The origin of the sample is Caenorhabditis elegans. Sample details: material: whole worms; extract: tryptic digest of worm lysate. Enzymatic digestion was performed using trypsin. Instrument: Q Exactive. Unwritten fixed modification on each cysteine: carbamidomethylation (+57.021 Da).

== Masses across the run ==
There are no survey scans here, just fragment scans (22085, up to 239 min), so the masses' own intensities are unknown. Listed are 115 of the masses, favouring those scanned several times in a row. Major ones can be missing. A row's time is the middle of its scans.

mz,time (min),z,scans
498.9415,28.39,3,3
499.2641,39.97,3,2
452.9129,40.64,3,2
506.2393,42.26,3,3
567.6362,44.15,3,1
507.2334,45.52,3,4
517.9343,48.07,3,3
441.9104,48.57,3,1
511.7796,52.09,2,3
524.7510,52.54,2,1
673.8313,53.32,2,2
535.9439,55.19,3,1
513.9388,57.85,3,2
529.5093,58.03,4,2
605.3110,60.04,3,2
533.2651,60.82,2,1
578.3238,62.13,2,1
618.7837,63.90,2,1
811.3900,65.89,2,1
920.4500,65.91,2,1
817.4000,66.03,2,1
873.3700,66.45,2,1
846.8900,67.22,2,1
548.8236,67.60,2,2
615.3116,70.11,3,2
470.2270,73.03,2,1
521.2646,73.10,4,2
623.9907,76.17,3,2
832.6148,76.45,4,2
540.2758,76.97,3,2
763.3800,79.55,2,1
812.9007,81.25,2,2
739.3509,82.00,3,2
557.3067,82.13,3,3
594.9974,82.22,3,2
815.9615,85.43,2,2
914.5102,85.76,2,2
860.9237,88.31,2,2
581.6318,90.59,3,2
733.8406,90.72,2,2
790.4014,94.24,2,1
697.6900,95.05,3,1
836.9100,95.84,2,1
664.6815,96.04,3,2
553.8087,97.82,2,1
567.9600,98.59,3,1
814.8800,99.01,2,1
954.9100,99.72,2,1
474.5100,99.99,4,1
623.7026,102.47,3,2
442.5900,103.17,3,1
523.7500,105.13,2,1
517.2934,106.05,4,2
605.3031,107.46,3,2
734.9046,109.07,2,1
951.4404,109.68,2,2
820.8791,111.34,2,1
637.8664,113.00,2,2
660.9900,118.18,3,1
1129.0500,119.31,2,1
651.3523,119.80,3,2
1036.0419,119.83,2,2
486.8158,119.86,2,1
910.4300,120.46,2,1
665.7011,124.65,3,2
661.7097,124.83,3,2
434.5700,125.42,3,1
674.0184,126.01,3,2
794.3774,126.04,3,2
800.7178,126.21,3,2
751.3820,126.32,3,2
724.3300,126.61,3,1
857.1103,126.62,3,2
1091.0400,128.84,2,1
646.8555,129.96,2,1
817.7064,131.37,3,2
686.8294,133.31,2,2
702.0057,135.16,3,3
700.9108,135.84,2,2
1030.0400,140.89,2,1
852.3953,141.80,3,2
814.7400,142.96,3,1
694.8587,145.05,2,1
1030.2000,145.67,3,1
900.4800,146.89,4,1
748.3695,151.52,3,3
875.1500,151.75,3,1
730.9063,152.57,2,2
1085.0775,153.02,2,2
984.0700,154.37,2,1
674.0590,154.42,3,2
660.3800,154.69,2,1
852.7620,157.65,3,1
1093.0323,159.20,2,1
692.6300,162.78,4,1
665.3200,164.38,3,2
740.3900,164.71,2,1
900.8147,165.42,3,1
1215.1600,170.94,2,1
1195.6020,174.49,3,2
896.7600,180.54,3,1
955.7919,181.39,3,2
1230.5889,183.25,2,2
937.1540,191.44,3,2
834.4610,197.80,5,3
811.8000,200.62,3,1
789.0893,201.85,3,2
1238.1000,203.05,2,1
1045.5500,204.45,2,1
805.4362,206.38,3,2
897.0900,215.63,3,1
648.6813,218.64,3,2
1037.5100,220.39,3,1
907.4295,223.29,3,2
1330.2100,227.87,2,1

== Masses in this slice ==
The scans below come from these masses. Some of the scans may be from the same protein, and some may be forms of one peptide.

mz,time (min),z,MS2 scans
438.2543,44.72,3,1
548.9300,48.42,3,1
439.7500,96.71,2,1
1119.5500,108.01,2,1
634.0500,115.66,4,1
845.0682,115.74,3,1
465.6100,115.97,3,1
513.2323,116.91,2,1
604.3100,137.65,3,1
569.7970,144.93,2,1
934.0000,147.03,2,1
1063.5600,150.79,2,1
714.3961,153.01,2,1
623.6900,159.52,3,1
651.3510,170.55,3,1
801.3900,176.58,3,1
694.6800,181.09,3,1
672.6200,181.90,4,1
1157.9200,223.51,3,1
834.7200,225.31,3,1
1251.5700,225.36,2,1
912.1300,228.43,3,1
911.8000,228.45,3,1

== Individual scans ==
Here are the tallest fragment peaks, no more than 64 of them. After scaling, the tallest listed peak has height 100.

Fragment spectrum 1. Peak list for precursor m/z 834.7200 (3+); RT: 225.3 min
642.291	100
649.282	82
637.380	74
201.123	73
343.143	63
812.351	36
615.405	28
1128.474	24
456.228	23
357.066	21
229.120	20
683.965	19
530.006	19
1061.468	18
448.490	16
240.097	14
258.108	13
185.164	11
Annotation: 229.120 -> b2 +DI; 649.282 -> b5 +EQY; 812.351 -> b6 +Y; 1128.474 -> b9 +STQ; 201.123 -> a2; 343.143 -> internal PMN; 456.228 -> internal PMNI; 642.291 -> internal PMNIAD
Putative peptide: DIEQYYSTQIDEMPMNIADII
Match confidence: 60%
Close rivals: other - 40%
Protein: RNA helicase (eif-4a3, Q9BL61), if the peptide is right

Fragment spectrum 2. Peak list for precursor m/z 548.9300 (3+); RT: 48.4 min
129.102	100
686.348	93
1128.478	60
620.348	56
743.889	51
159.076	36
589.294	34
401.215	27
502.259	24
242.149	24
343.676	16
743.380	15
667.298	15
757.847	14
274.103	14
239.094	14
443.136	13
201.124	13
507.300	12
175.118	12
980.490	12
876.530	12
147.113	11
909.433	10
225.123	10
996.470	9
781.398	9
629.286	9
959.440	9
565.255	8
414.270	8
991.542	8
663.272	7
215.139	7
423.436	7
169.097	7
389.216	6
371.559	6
Annotation: 175.118 -> y1 +R; 401.215 -> y3 +PE; 502.259 -> y4 +T; 589.294 -> y5 +S; 686.348 -> y6 +P; 343.676 -> y6 2+; 1128.478 -> y10; 242.149 -> b2 +IQ; 389.216 -> b3 +F; 959.440 -> b8; 757.847 -> y13-NH3 2+; 225.123 -> b2-NH3
Putative peptide: IQFKPDDDPSTPER
Match confidence: 90%
Protein: K Homology domain-containing protein (fubl-1, Q17936)

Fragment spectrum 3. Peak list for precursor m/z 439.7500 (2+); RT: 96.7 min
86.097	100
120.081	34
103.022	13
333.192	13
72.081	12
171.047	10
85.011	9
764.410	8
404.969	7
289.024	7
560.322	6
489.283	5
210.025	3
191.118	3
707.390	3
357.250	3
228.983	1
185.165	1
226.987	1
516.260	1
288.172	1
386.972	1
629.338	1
Annotation: 333.192 -> y2 +WK; 489.283 -> y4 +GV; 560.322 -> y5 +A; 707.390 -> y6 +F; 764.410 -> y7 +G; 72.081 -> V immonium; 86.097 -> L/I immonium; 120.081 -> F immonium
Putative peptide: LGFAGVWK via the M+1 peak
Match confidence: 90%

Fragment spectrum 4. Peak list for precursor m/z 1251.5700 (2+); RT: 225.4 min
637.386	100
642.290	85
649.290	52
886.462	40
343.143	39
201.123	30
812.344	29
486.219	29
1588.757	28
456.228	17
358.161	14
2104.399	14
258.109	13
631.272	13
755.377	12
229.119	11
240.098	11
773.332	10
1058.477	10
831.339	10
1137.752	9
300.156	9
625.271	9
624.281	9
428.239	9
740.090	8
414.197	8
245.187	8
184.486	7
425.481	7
Annotation: 245.187 -> y2 +II; 886.462 -> y8; 229.119 -> b2 +DI; 358.161 -> b3 +E; 486.219 -> b4 +Q; 649.290 -> b5 +Y; 812.344 -> b6 +Y; 631.272 -> b5-H2O; 201.123 -> a2; 300.156 -> internal IAD; 343.143 -> internal PMN; 414.197 -> internal NIAD; 456.228 -> internal PMNI; 642.290 -> internal PMNIAD
Putative peptide: DIEQYYSTQIDEMPMNIADII
Match confidence: 90%
Protein: RNA helicase (eif-4a3, Q9BL61)

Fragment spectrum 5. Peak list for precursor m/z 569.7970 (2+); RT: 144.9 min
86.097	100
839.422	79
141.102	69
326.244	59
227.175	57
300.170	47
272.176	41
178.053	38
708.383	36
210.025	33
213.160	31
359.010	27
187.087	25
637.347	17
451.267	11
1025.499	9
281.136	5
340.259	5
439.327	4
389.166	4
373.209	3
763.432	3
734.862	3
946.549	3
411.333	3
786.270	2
Annotation: 451.267 -> y3 +LYR; 637.347 -> y4 +W; 708.383 -> y5 +A; 839.422 -> y6 +M; 1025.499 -> y7 +W; 300.170 -> b2 +LW; 272.176 -> a2; 389.166 -> internal WMA; 86.097 -> L/I immonium
Putative peptide: LWMAWLYR
Match confidence: 99%
Protein: 39S ribosomal protein L30, mitochondrial (mrpl-30, Q9UA63)

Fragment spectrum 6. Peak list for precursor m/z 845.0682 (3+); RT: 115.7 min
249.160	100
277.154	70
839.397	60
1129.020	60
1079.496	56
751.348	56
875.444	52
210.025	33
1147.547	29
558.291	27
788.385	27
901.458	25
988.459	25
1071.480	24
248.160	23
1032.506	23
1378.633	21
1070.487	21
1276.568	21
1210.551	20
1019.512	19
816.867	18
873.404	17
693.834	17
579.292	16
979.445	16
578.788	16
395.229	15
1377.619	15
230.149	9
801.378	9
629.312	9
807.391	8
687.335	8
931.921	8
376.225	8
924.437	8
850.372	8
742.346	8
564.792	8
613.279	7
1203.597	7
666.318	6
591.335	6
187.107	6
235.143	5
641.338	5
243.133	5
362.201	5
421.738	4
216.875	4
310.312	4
Annotation: 248.160 -> y2 +TK; 395.229 -> y3 +F; 558.291 -> y4 +Y; 687.335 -> y5 +E; 788.385 -> y6 +T; 901.458 -> y7 +L; 1032.506 -> y8 +M; 1147.547 -> y9 +D; 1276.568 -> y10 +E; 1377.619 -> y11 +T; 1079.496 -> y18 2+; 1129.020 -> y19 2+ +V; 1210.551 -> y20 2+ +Y; 277.154 -> b2 +LY; 376.225 -> b3 +V; 1019.512 -> b9; 578.788 -> b10 2+ +H; 629.312 -> b11 2+ +T; 693.834 -> b12 2+ +E; 751.348 -> b13 2+ +D; 816.867 -> b14 2+ +M; 873.404 -> b15 2+ +L; 988.459 -> b17 2+ +TE; 230.149 -> y2-H2O; 1070.487 -> y18-H2O 2+; 742.346 -> b13-H2O 2+; 979.445 -> b17-H2O 2+; 249.160 -> a2; 839.397 -> precursor-NH3 3+; 187.107 -> internal VS; 579.292 -> b10 2+ isotope; 1378.633 -> y11 isotope
Putative peptide: LYVSGVREDHTEDMLTEYFTK
Match confidence: 99%
Protein: Heterogeneous nuclear ribonucleoprotein A1 (hrpa-1, Q22037)

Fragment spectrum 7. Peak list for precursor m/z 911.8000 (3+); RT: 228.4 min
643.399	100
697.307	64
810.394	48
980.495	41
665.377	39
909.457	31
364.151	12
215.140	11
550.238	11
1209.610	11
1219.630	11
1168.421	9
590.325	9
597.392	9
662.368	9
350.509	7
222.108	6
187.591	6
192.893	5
Annotation: 550.238 -> y4; 697.307 -> y5 +F; 810.394 -> y6 +L; 909.457 -> y7 +V; 980.495 -> y8 +A; 1209.610 -> y10 +TQ; 364.151 -> b3 +FDT; 590.325 -> b5 +LI; 215.140 -> internal TL
Putative peptide: FDTLIDLYDTLTITQAVLFCNTR
Match confidence: 90%
Protein: RNA helicase (eif-4a3, Q9BL61)

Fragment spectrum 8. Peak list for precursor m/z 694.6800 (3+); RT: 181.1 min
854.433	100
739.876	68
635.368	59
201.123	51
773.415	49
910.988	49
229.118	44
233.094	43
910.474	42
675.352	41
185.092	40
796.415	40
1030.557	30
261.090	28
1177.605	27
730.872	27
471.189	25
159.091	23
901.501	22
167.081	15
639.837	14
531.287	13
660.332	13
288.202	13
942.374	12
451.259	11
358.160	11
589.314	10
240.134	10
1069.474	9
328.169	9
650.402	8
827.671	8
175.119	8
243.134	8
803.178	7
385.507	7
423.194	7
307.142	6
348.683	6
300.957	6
Annotation: 175.119 -> y1 +R; 288.202 -> y2 +I; 531.287 -> y4 +EN; 901.501 -> y7 +EIK; 451.259 -> y7 2+; 1030.557 -> y8 +E; 1177.605 -> y9 +M(ox); 796.415 -> y13 2+
Putative peptide: HNHTDSVLM(ox)EEIKENIR via the M+1 peak
Match confidence: 45%
Close rivals: other - 55%

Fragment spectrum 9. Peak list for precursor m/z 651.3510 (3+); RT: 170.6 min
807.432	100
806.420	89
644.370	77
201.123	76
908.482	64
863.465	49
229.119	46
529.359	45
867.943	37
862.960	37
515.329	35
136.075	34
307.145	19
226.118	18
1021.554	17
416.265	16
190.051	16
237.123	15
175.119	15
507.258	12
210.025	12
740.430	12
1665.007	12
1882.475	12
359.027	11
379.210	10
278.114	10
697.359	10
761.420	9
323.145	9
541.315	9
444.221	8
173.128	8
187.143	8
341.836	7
Annotation: 175.119 -> y1 +R; 416.265 -> y3 +LQ; 515.329 -> y4 +V; 644.370 -> y5 +E; 807.432 -> y6 +Y; 908.482 -> y7 +T; 1021.554 -> y8 +L; 444.221 -> internal PQFA; 136.075 -> Y immonium
Putative peptide: SSPQFAVTLLTYEVLQR
Match confidence: 90%
Protein: Probable calcium-binding mitochondrial carrier K02F3.2 (K02F3.2, Q21153)

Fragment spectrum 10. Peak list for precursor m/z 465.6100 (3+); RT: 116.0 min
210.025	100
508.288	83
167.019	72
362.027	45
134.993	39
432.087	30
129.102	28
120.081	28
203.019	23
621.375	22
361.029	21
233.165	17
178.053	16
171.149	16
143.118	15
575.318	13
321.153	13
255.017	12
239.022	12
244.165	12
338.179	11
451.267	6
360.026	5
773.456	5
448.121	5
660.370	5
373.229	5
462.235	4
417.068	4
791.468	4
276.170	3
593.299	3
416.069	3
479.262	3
Annotation: 338.179 -> y2 +YR; 451.267 -> y3 +L; 508.288 -> y4 +G; 621.375 -> y5 +L; 791.468 -> y7 +GL; 660.370 -> b6; 773.456 -> b7 +L; 321.153 -> y2-NH3; 171.149 -> a2; 462.235 -> internal KFEG; 120.081 -> F immonium
Putative peptide: VVKFEGLLGLYR via the M+1 peak
Match confidence: 99%
Protein: Probable calcium-binding mitochondrial carrier K02F3.2 (K02F3.2, Q21153)

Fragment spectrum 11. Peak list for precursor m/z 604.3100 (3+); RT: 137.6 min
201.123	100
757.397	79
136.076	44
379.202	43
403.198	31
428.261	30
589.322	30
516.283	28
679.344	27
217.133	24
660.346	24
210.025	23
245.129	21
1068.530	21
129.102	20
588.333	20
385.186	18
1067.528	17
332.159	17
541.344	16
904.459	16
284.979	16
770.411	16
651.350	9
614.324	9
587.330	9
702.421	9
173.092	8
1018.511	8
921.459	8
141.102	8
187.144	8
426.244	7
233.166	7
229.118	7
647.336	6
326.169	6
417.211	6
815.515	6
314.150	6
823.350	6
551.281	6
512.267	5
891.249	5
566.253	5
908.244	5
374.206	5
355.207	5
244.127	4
Annotation: 355.207 -> y3 +HAK; 426.244 -> y4 +A; 660.346 -> y6 +AY; 757.397 -> y7 +P; 379.202 -> y7 2+; 904.459 -> y8 +F; 1067.528 -> y9 +Y; 229.118 -> b2 +DI; 326.169 -> b3 +P; 129.102 -> y1-H2O; 201.123 -> a2; 217.133 -> internal PF-CO; 245.129 -> internal PF; 314.150 -> internal PFS-H2O; 332.159 -> internal PFS; 403.198 -> internal PFSA; 516.283 -> internal PFSAI; 679.344 -> internal PFSAIY; 136.076 -> Y immonium; 1068.530 -> y9 isotope
Putative peptide: DIPFSAIYFPAYAHAK
Match confidence: 99%
Protein: Probable calcium-binding mitochondrial carrier K02F3.2 (K02F3.2, Q21153)

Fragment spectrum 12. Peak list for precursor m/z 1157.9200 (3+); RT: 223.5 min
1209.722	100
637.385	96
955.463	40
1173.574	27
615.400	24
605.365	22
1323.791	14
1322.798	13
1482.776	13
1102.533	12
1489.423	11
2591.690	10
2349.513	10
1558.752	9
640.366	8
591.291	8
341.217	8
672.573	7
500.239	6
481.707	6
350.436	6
Annotation: 955.463 -> y8; 1102.533 -> y9 +F; 1173.574 -> y10 +A; 1482.776 -> y13 +PVI; 341.217 -> b3 +NLI; 640.366 -> b6 +LDA
Putative peptide: NLILDALGGPSWVSDYTDAPVIAFPAMAQFYK via the M+1 peak
Match confidence: 60%
Close rivals: other - 40%
Protein: Putative glucosylceramidase 1 (gba-1, O16580), if the peptide is right

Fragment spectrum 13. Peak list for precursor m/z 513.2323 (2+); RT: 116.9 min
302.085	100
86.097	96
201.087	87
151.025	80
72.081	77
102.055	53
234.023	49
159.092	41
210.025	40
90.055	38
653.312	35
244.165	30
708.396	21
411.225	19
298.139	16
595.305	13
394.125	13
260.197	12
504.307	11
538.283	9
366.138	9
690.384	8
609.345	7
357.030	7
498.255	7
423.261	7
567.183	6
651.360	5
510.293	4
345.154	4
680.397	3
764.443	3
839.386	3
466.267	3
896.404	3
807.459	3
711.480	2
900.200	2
Annotation: 260.197 -> y2 +IK; 423.261 -> y3 +Y; 538.283 -> y4 +D; 653.312 -> y5 +D; 839.386 -> y6 +W; 896.404 -> y7 +G; 102.055 -> a1; 345.154 -> a3; 394.125 -> internal DDY; 86.097 -> L/I immonium; 159.092 -> W immonium
Putative peptide: (ac)-SGWDDYIK
Match confidence: 99%
Protein: Profilin-2 (pfn-2, Q20025)

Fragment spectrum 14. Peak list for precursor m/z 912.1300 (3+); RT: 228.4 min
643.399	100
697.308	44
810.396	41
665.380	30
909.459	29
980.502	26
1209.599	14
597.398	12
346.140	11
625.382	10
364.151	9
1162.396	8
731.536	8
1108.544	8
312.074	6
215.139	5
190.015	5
Annotation: 697.308 -> y5; 810.396 -> y6 +L; 909.459 -> y7 +V; 980.502 -> y8 +A; 1108.544 -> y9 +Q; 1209.599 -> y10 +T; 364.151 -> b3 +FDT; 346.140 -> b3-H2O; 215.139 -> internal TL
Putative peptide: FDTLIDLYDTLTITQAVLFCNTR via the M+1 peak
Match confidence: 90%
Protein: RNA helicase (eif-4a3, Q9BL61)

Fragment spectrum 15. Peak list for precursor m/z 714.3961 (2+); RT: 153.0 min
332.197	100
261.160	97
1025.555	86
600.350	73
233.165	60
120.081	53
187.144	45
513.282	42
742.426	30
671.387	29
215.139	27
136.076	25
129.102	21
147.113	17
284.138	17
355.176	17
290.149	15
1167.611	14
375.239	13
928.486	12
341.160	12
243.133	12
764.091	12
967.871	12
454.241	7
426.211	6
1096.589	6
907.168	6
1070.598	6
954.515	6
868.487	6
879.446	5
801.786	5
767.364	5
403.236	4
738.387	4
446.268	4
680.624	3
Annotation: 147.113 -> y1 +K; 600.350 -> y5; 671.387 -> y6 +A; 742.426 -> y7 +A; 1025.555 -> y9 +PW; 513.282 -> y9 2+; 1096.589 -> y10 +A; 261.160 -> b2 +LF; 332.197 -> b3 +A; 403.236 -> b4 +A; 129.102 -> y1-H2O; 233.165 -> a2; 375.239 -> a4; 284.138 -> internal PW; 290.149 -> internal FAA; 341.160 -> internal PGW; 355.176 -> internal APW; 426.211 -> internal AAPW; 454.241 -> internal PGWL; 120.081 -> F immonium
Putative peptide: LFAAPWAAPGWLK
Match confidence: 99%
Protein: Putative glucosylceramidase 1 (gba-1, O16580)

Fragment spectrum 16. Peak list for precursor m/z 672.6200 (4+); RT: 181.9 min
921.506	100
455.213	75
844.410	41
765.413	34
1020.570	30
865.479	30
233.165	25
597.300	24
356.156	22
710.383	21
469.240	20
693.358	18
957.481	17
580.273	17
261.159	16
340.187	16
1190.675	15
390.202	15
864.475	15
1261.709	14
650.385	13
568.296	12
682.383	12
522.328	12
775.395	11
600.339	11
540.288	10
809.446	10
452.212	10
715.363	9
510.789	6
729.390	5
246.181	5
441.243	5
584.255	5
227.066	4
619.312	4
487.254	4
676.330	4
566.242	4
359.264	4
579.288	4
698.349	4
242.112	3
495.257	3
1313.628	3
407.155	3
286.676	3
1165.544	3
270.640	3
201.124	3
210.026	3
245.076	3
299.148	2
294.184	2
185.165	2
Annotation: nothing assigned
Putative peptide: unassigned

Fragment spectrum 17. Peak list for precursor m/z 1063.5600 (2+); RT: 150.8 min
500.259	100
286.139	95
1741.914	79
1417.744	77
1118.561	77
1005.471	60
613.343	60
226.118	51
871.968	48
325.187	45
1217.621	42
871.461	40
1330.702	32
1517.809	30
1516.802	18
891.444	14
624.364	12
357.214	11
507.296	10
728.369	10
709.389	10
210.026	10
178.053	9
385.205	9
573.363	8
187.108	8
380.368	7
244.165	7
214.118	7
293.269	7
Annotation: 500.259 -> y4; 613.343 -> y5 +L; 728.369 -> y6 +D; 891.444 -> y7 +Y; 1005.471 -> y8 +N; 1118.561 -> y9 +I; 1217.621 -> y10 +V; 1330.702 -> y11 +L; 1417.744 -> y12 +S; 1516.802 -> y13 +V; 1741.914 -> y15 +PQ; 871.461 -> y15 2+; 286.139 -> b3 +GLD; 385.205 -> b4 +V; 709.389 -> b7 +PQV; 357.214 -> a4; 187.108 -> internal VS; 226.118 -> internal PQ; 325.187 -> internal VPQ; 871.968 -> y15 2+ isotope; 1517.809 -> y13 isotope
Putative peptide: GLDVPQVSLVINYDLPNNR
Match confidence: 99%
Protein: RNA helicase (eif-4a3, Q9BL61)

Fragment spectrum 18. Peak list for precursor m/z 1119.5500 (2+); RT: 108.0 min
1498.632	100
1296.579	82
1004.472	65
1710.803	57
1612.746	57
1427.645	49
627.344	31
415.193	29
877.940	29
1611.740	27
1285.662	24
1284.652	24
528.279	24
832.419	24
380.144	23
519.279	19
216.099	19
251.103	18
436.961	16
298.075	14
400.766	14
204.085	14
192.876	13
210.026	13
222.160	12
Annotation: 519.279 -> y5; 832.419 -> y8 +NAQ; 1004.472 -> y10 +GD; 1296.579 -> y12 +YE; 1427.645 -> y13 +M; 1498.632 -> y14 +A; 1611.740 -> y15 +I; 1710.803 -> y16 +V; 216.099 -> b2 +TN; 415.193 -> b4 +QA; 528.279 -> b5 +I; 627.344 -> b6 +V
Putative peptide: TNQAIVIAMYEGDNAQSASVR
Match confidence: 99%
Protein: Profilin-2 (pfn-2, Q20025)

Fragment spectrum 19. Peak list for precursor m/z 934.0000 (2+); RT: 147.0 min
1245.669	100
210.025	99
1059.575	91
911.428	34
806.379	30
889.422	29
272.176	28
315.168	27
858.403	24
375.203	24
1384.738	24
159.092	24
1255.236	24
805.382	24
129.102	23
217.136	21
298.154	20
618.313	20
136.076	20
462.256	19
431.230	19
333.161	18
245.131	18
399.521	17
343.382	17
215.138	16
Annotation: 618.313 -> y5; 1059.575 -> y9; 1245.669 -> y11 +SV
Putative peptide: TATFSISVLQSLDTQVR via the M+1 peak
Match confidence: 60%
Close rivals: other - 40%
Protein: RNA helicase (eif-4a3, Q9BL61), if the peptide is right

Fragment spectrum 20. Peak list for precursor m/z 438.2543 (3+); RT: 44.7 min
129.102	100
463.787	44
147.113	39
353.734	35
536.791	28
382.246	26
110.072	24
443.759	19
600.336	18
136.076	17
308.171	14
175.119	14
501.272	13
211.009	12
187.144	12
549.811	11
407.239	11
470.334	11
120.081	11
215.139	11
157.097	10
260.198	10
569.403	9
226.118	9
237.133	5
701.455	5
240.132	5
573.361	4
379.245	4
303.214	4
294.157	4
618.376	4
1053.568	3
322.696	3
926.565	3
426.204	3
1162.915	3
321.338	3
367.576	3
Annotation: 147.113 -> y1 +K; 573.361 -> y5; 701.455 -> y6 +K; 926.565 -> y8 +PQ; 463.787 -> y8 2+; 549.811 -> y10 2+ +GD; 600.336 -> y11 2+ +T; 215.139 -> b2 +IT; 129.102 -> y1-H2O; 187.144 -> a2
Putative peptide: ITGDPQKIELAK
Match confidence: 98%
Protein: K Homology domain-containing protein (fubl-1, Q17936)
Probably mixed in: LGHVPILK [z=2] - 260.198 -> y2; 308.171 -> b3; 407.239 -> b4; 470.334 -> y4; 569.403 -> y5

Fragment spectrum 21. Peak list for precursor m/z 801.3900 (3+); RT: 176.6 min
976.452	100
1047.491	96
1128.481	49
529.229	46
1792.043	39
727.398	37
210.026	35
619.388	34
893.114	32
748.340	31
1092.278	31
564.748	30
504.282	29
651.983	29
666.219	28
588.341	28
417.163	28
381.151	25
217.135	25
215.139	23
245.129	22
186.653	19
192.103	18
Annotation: nothing assigned
Putative peptide: no confident match

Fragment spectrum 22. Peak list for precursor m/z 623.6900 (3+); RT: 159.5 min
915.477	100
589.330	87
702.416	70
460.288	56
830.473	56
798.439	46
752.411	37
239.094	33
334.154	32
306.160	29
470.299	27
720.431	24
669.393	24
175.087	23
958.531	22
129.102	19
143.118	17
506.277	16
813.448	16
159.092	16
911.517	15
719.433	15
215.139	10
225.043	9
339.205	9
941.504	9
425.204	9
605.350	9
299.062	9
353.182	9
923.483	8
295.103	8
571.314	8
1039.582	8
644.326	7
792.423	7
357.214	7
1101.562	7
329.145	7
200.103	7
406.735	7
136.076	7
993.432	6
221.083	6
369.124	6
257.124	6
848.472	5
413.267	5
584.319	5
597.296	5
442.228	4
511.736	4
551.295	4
Annotation: 460.288 -> y4; 589.330 -> y5 +E; 702.416 -> y6 +L; 830.473 -> y7 +Q; 958.531 -> y8 +Q; 357.214 -> b3 +DKL; 470.299 -> b4 +L; 669.393 -> b6 +AQ; 798.439 -> b7 +E; 911.517 -> b8 +L; 1039.582 -> b9 +Q; 584.319 -> b10 2+ +Q; 571.314 -> y5-H2O; 813.448 -> y7-NH3; 406.735 -> y7-H2O 2+; 941.504 -> y8-NH3; 339.205 -> b3-H2O; 200.103 -> internal AQ; 257.124 -> internal QQ; 329.145 -> internal AQE; 442.228 -> internal LAQE
Putative peptide: DKLLAQELQQLETALR
Match confidence: 99%
Protein: NEDD8-conjugating enzyme ubc-12 (ubc-12, Q9XVK5)

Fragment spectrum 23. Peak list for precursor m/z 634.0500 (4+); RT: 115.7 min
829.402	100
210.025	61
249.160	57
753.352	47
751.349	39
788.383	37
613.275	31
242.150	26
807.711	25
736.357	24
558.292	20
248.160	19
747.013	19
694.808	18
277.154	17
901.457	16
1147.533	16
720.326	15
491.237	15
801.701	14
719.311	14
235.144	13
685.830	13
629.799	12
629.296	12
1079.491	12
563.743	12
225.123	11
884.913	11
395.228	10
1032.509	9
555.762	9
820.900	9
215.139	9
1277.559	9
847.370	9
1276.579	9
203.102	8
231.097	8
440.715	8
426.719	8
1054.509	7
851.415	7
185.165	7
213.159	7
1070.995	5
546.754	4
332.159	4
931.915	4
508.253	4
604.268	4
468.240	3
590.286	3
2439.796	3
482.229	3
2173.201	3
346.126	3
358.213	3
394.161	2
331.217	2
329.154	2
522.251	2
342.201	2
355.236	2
The same neutral mass as scan 6, at another charge and at about the same time. Recurring here: scan 6's y2, y3, y4, y6, y8, y9, y10 and y18 2+.
Annotation: 248.160 -> y2 +TK; 395.228 -> y3 +F; 558.292 -> y4 +Y; 788.383 -> y6 +TE; 1032.509 -> y8 +ML; 1147.533 -> y9 +D; 1276.579 -> y10 +E; 1079.491 -> y18 2+; 277.154 -> b2 +LY; 751.349 -> b13 2+; 358.213 -> b3-H2O; 249.160 -> a2; 629.799 -> precursor-NH3 4+; 346.126 -> internal TED; 394.161 -> internal TEY
Putative peptide: LYVSGVREDHTEDMLTEYFTK
Match confidence: 99%
Protein: Heterogeneous nuclear ribonucleoprotein A1 (hrpa-1, Q22037)

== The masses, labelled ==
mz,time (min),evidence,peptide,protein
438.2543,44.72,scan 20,ITGDPQKIELAK,fubl-1
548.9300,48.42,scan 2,IQFKPDDDPSTPER,fubl-1
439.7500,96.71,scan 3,LGFAGVWK via the M+1 peak,-
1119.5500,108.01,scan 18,TNQAIVIAMYEGDNAQSASVR,pfn-2
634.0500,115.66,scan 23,LYVSGVREDHTEDMLTEYFTK,hrpa-1
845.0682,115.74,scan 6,LYVSGVREDHTEDMLTEYFTK,hrpa-1
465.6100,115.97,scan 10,VVKFEGLLGLYR via the M+1 peak,K02F3.2
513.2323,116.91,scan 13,(ac)-SGWDDYIK,pfn-2
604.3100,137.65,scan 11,DIPFSAIYFPAYAHAK,K02F3.2
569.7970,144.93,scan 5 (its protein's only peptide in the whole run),LWMAWLYR,mrpl-30 (rests on one peptide)
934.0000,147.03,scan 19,TATFSISVLQSLDTQVR via the M+1 peak (uncertain),"eif-4a3, if the peptide is right"
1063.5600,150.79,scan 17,GLDVPQVSLVINYDLPNNR,eif-4a3
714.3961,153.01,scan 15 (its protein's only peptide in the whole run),LFAAPWAAPGWLK,gba-1 (rests on one peptide)
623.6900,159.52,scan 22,DKLLAQELQQLETALR,ubc-12
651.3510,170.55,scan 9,SSPQFAVTLLTYEVLQR,K02F3.2
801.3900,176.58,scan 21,no label,-
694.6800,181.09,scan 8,HNHTDSVLM(ox)EEIKENIR via the M+1 peak (only a guess),-
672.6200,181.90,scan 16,no label,-
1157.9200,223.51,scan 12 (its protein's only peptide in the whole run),NLILDALGGPSWVSDYTDAPVIAFPAMAQFYK via the M+1 peak (uncertain),"gba-1, if the peptide is right (rests on one peptide)"
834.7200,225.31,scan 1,DIEQYYSTQIDEMPMNIADII (uncertain),"eif-4a3, if the peptide is right"
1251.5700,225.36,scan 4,DIEQYYSTQIDEMPMNIADII,eif-4a3
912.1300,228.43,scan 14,FDTLIDLYDTLTITQAVLFCNTR via the M+1 peak,eif-4a3
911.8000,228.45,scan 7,FDTLIDLYDTLTITQAVLFCNTR,eif-4a3

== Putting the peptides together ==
- Scans 2 and 20: 2 peptides of K Homology domain-containing protein (fubl-1, Q17936). These scans cover residues 206-217 and 282-295 of its 611 residues.
- Scans 4, 7, 14 and 17: 3 peptides of RNA helicase (eif-4a3, Q9BL61). These scans cover residues 253-275, 328-346 and 379-399 of its 399 residues. Scans 1 and 19 may belong here too.
- Scans 9, 10 and 11: 3 peptides of Probable calcium-binding mitochondrial carrier K02F3.2 (K02F3.2, Q21153). These scans cover residues 431-442, 543-558 and 639-655 of its 716 residues.
- Scans 13 and 18: 2 peptides of Profilin-2 (pfn-2, Q20025). These scans cover residues 2-9 and 96-116 of its 131 residues.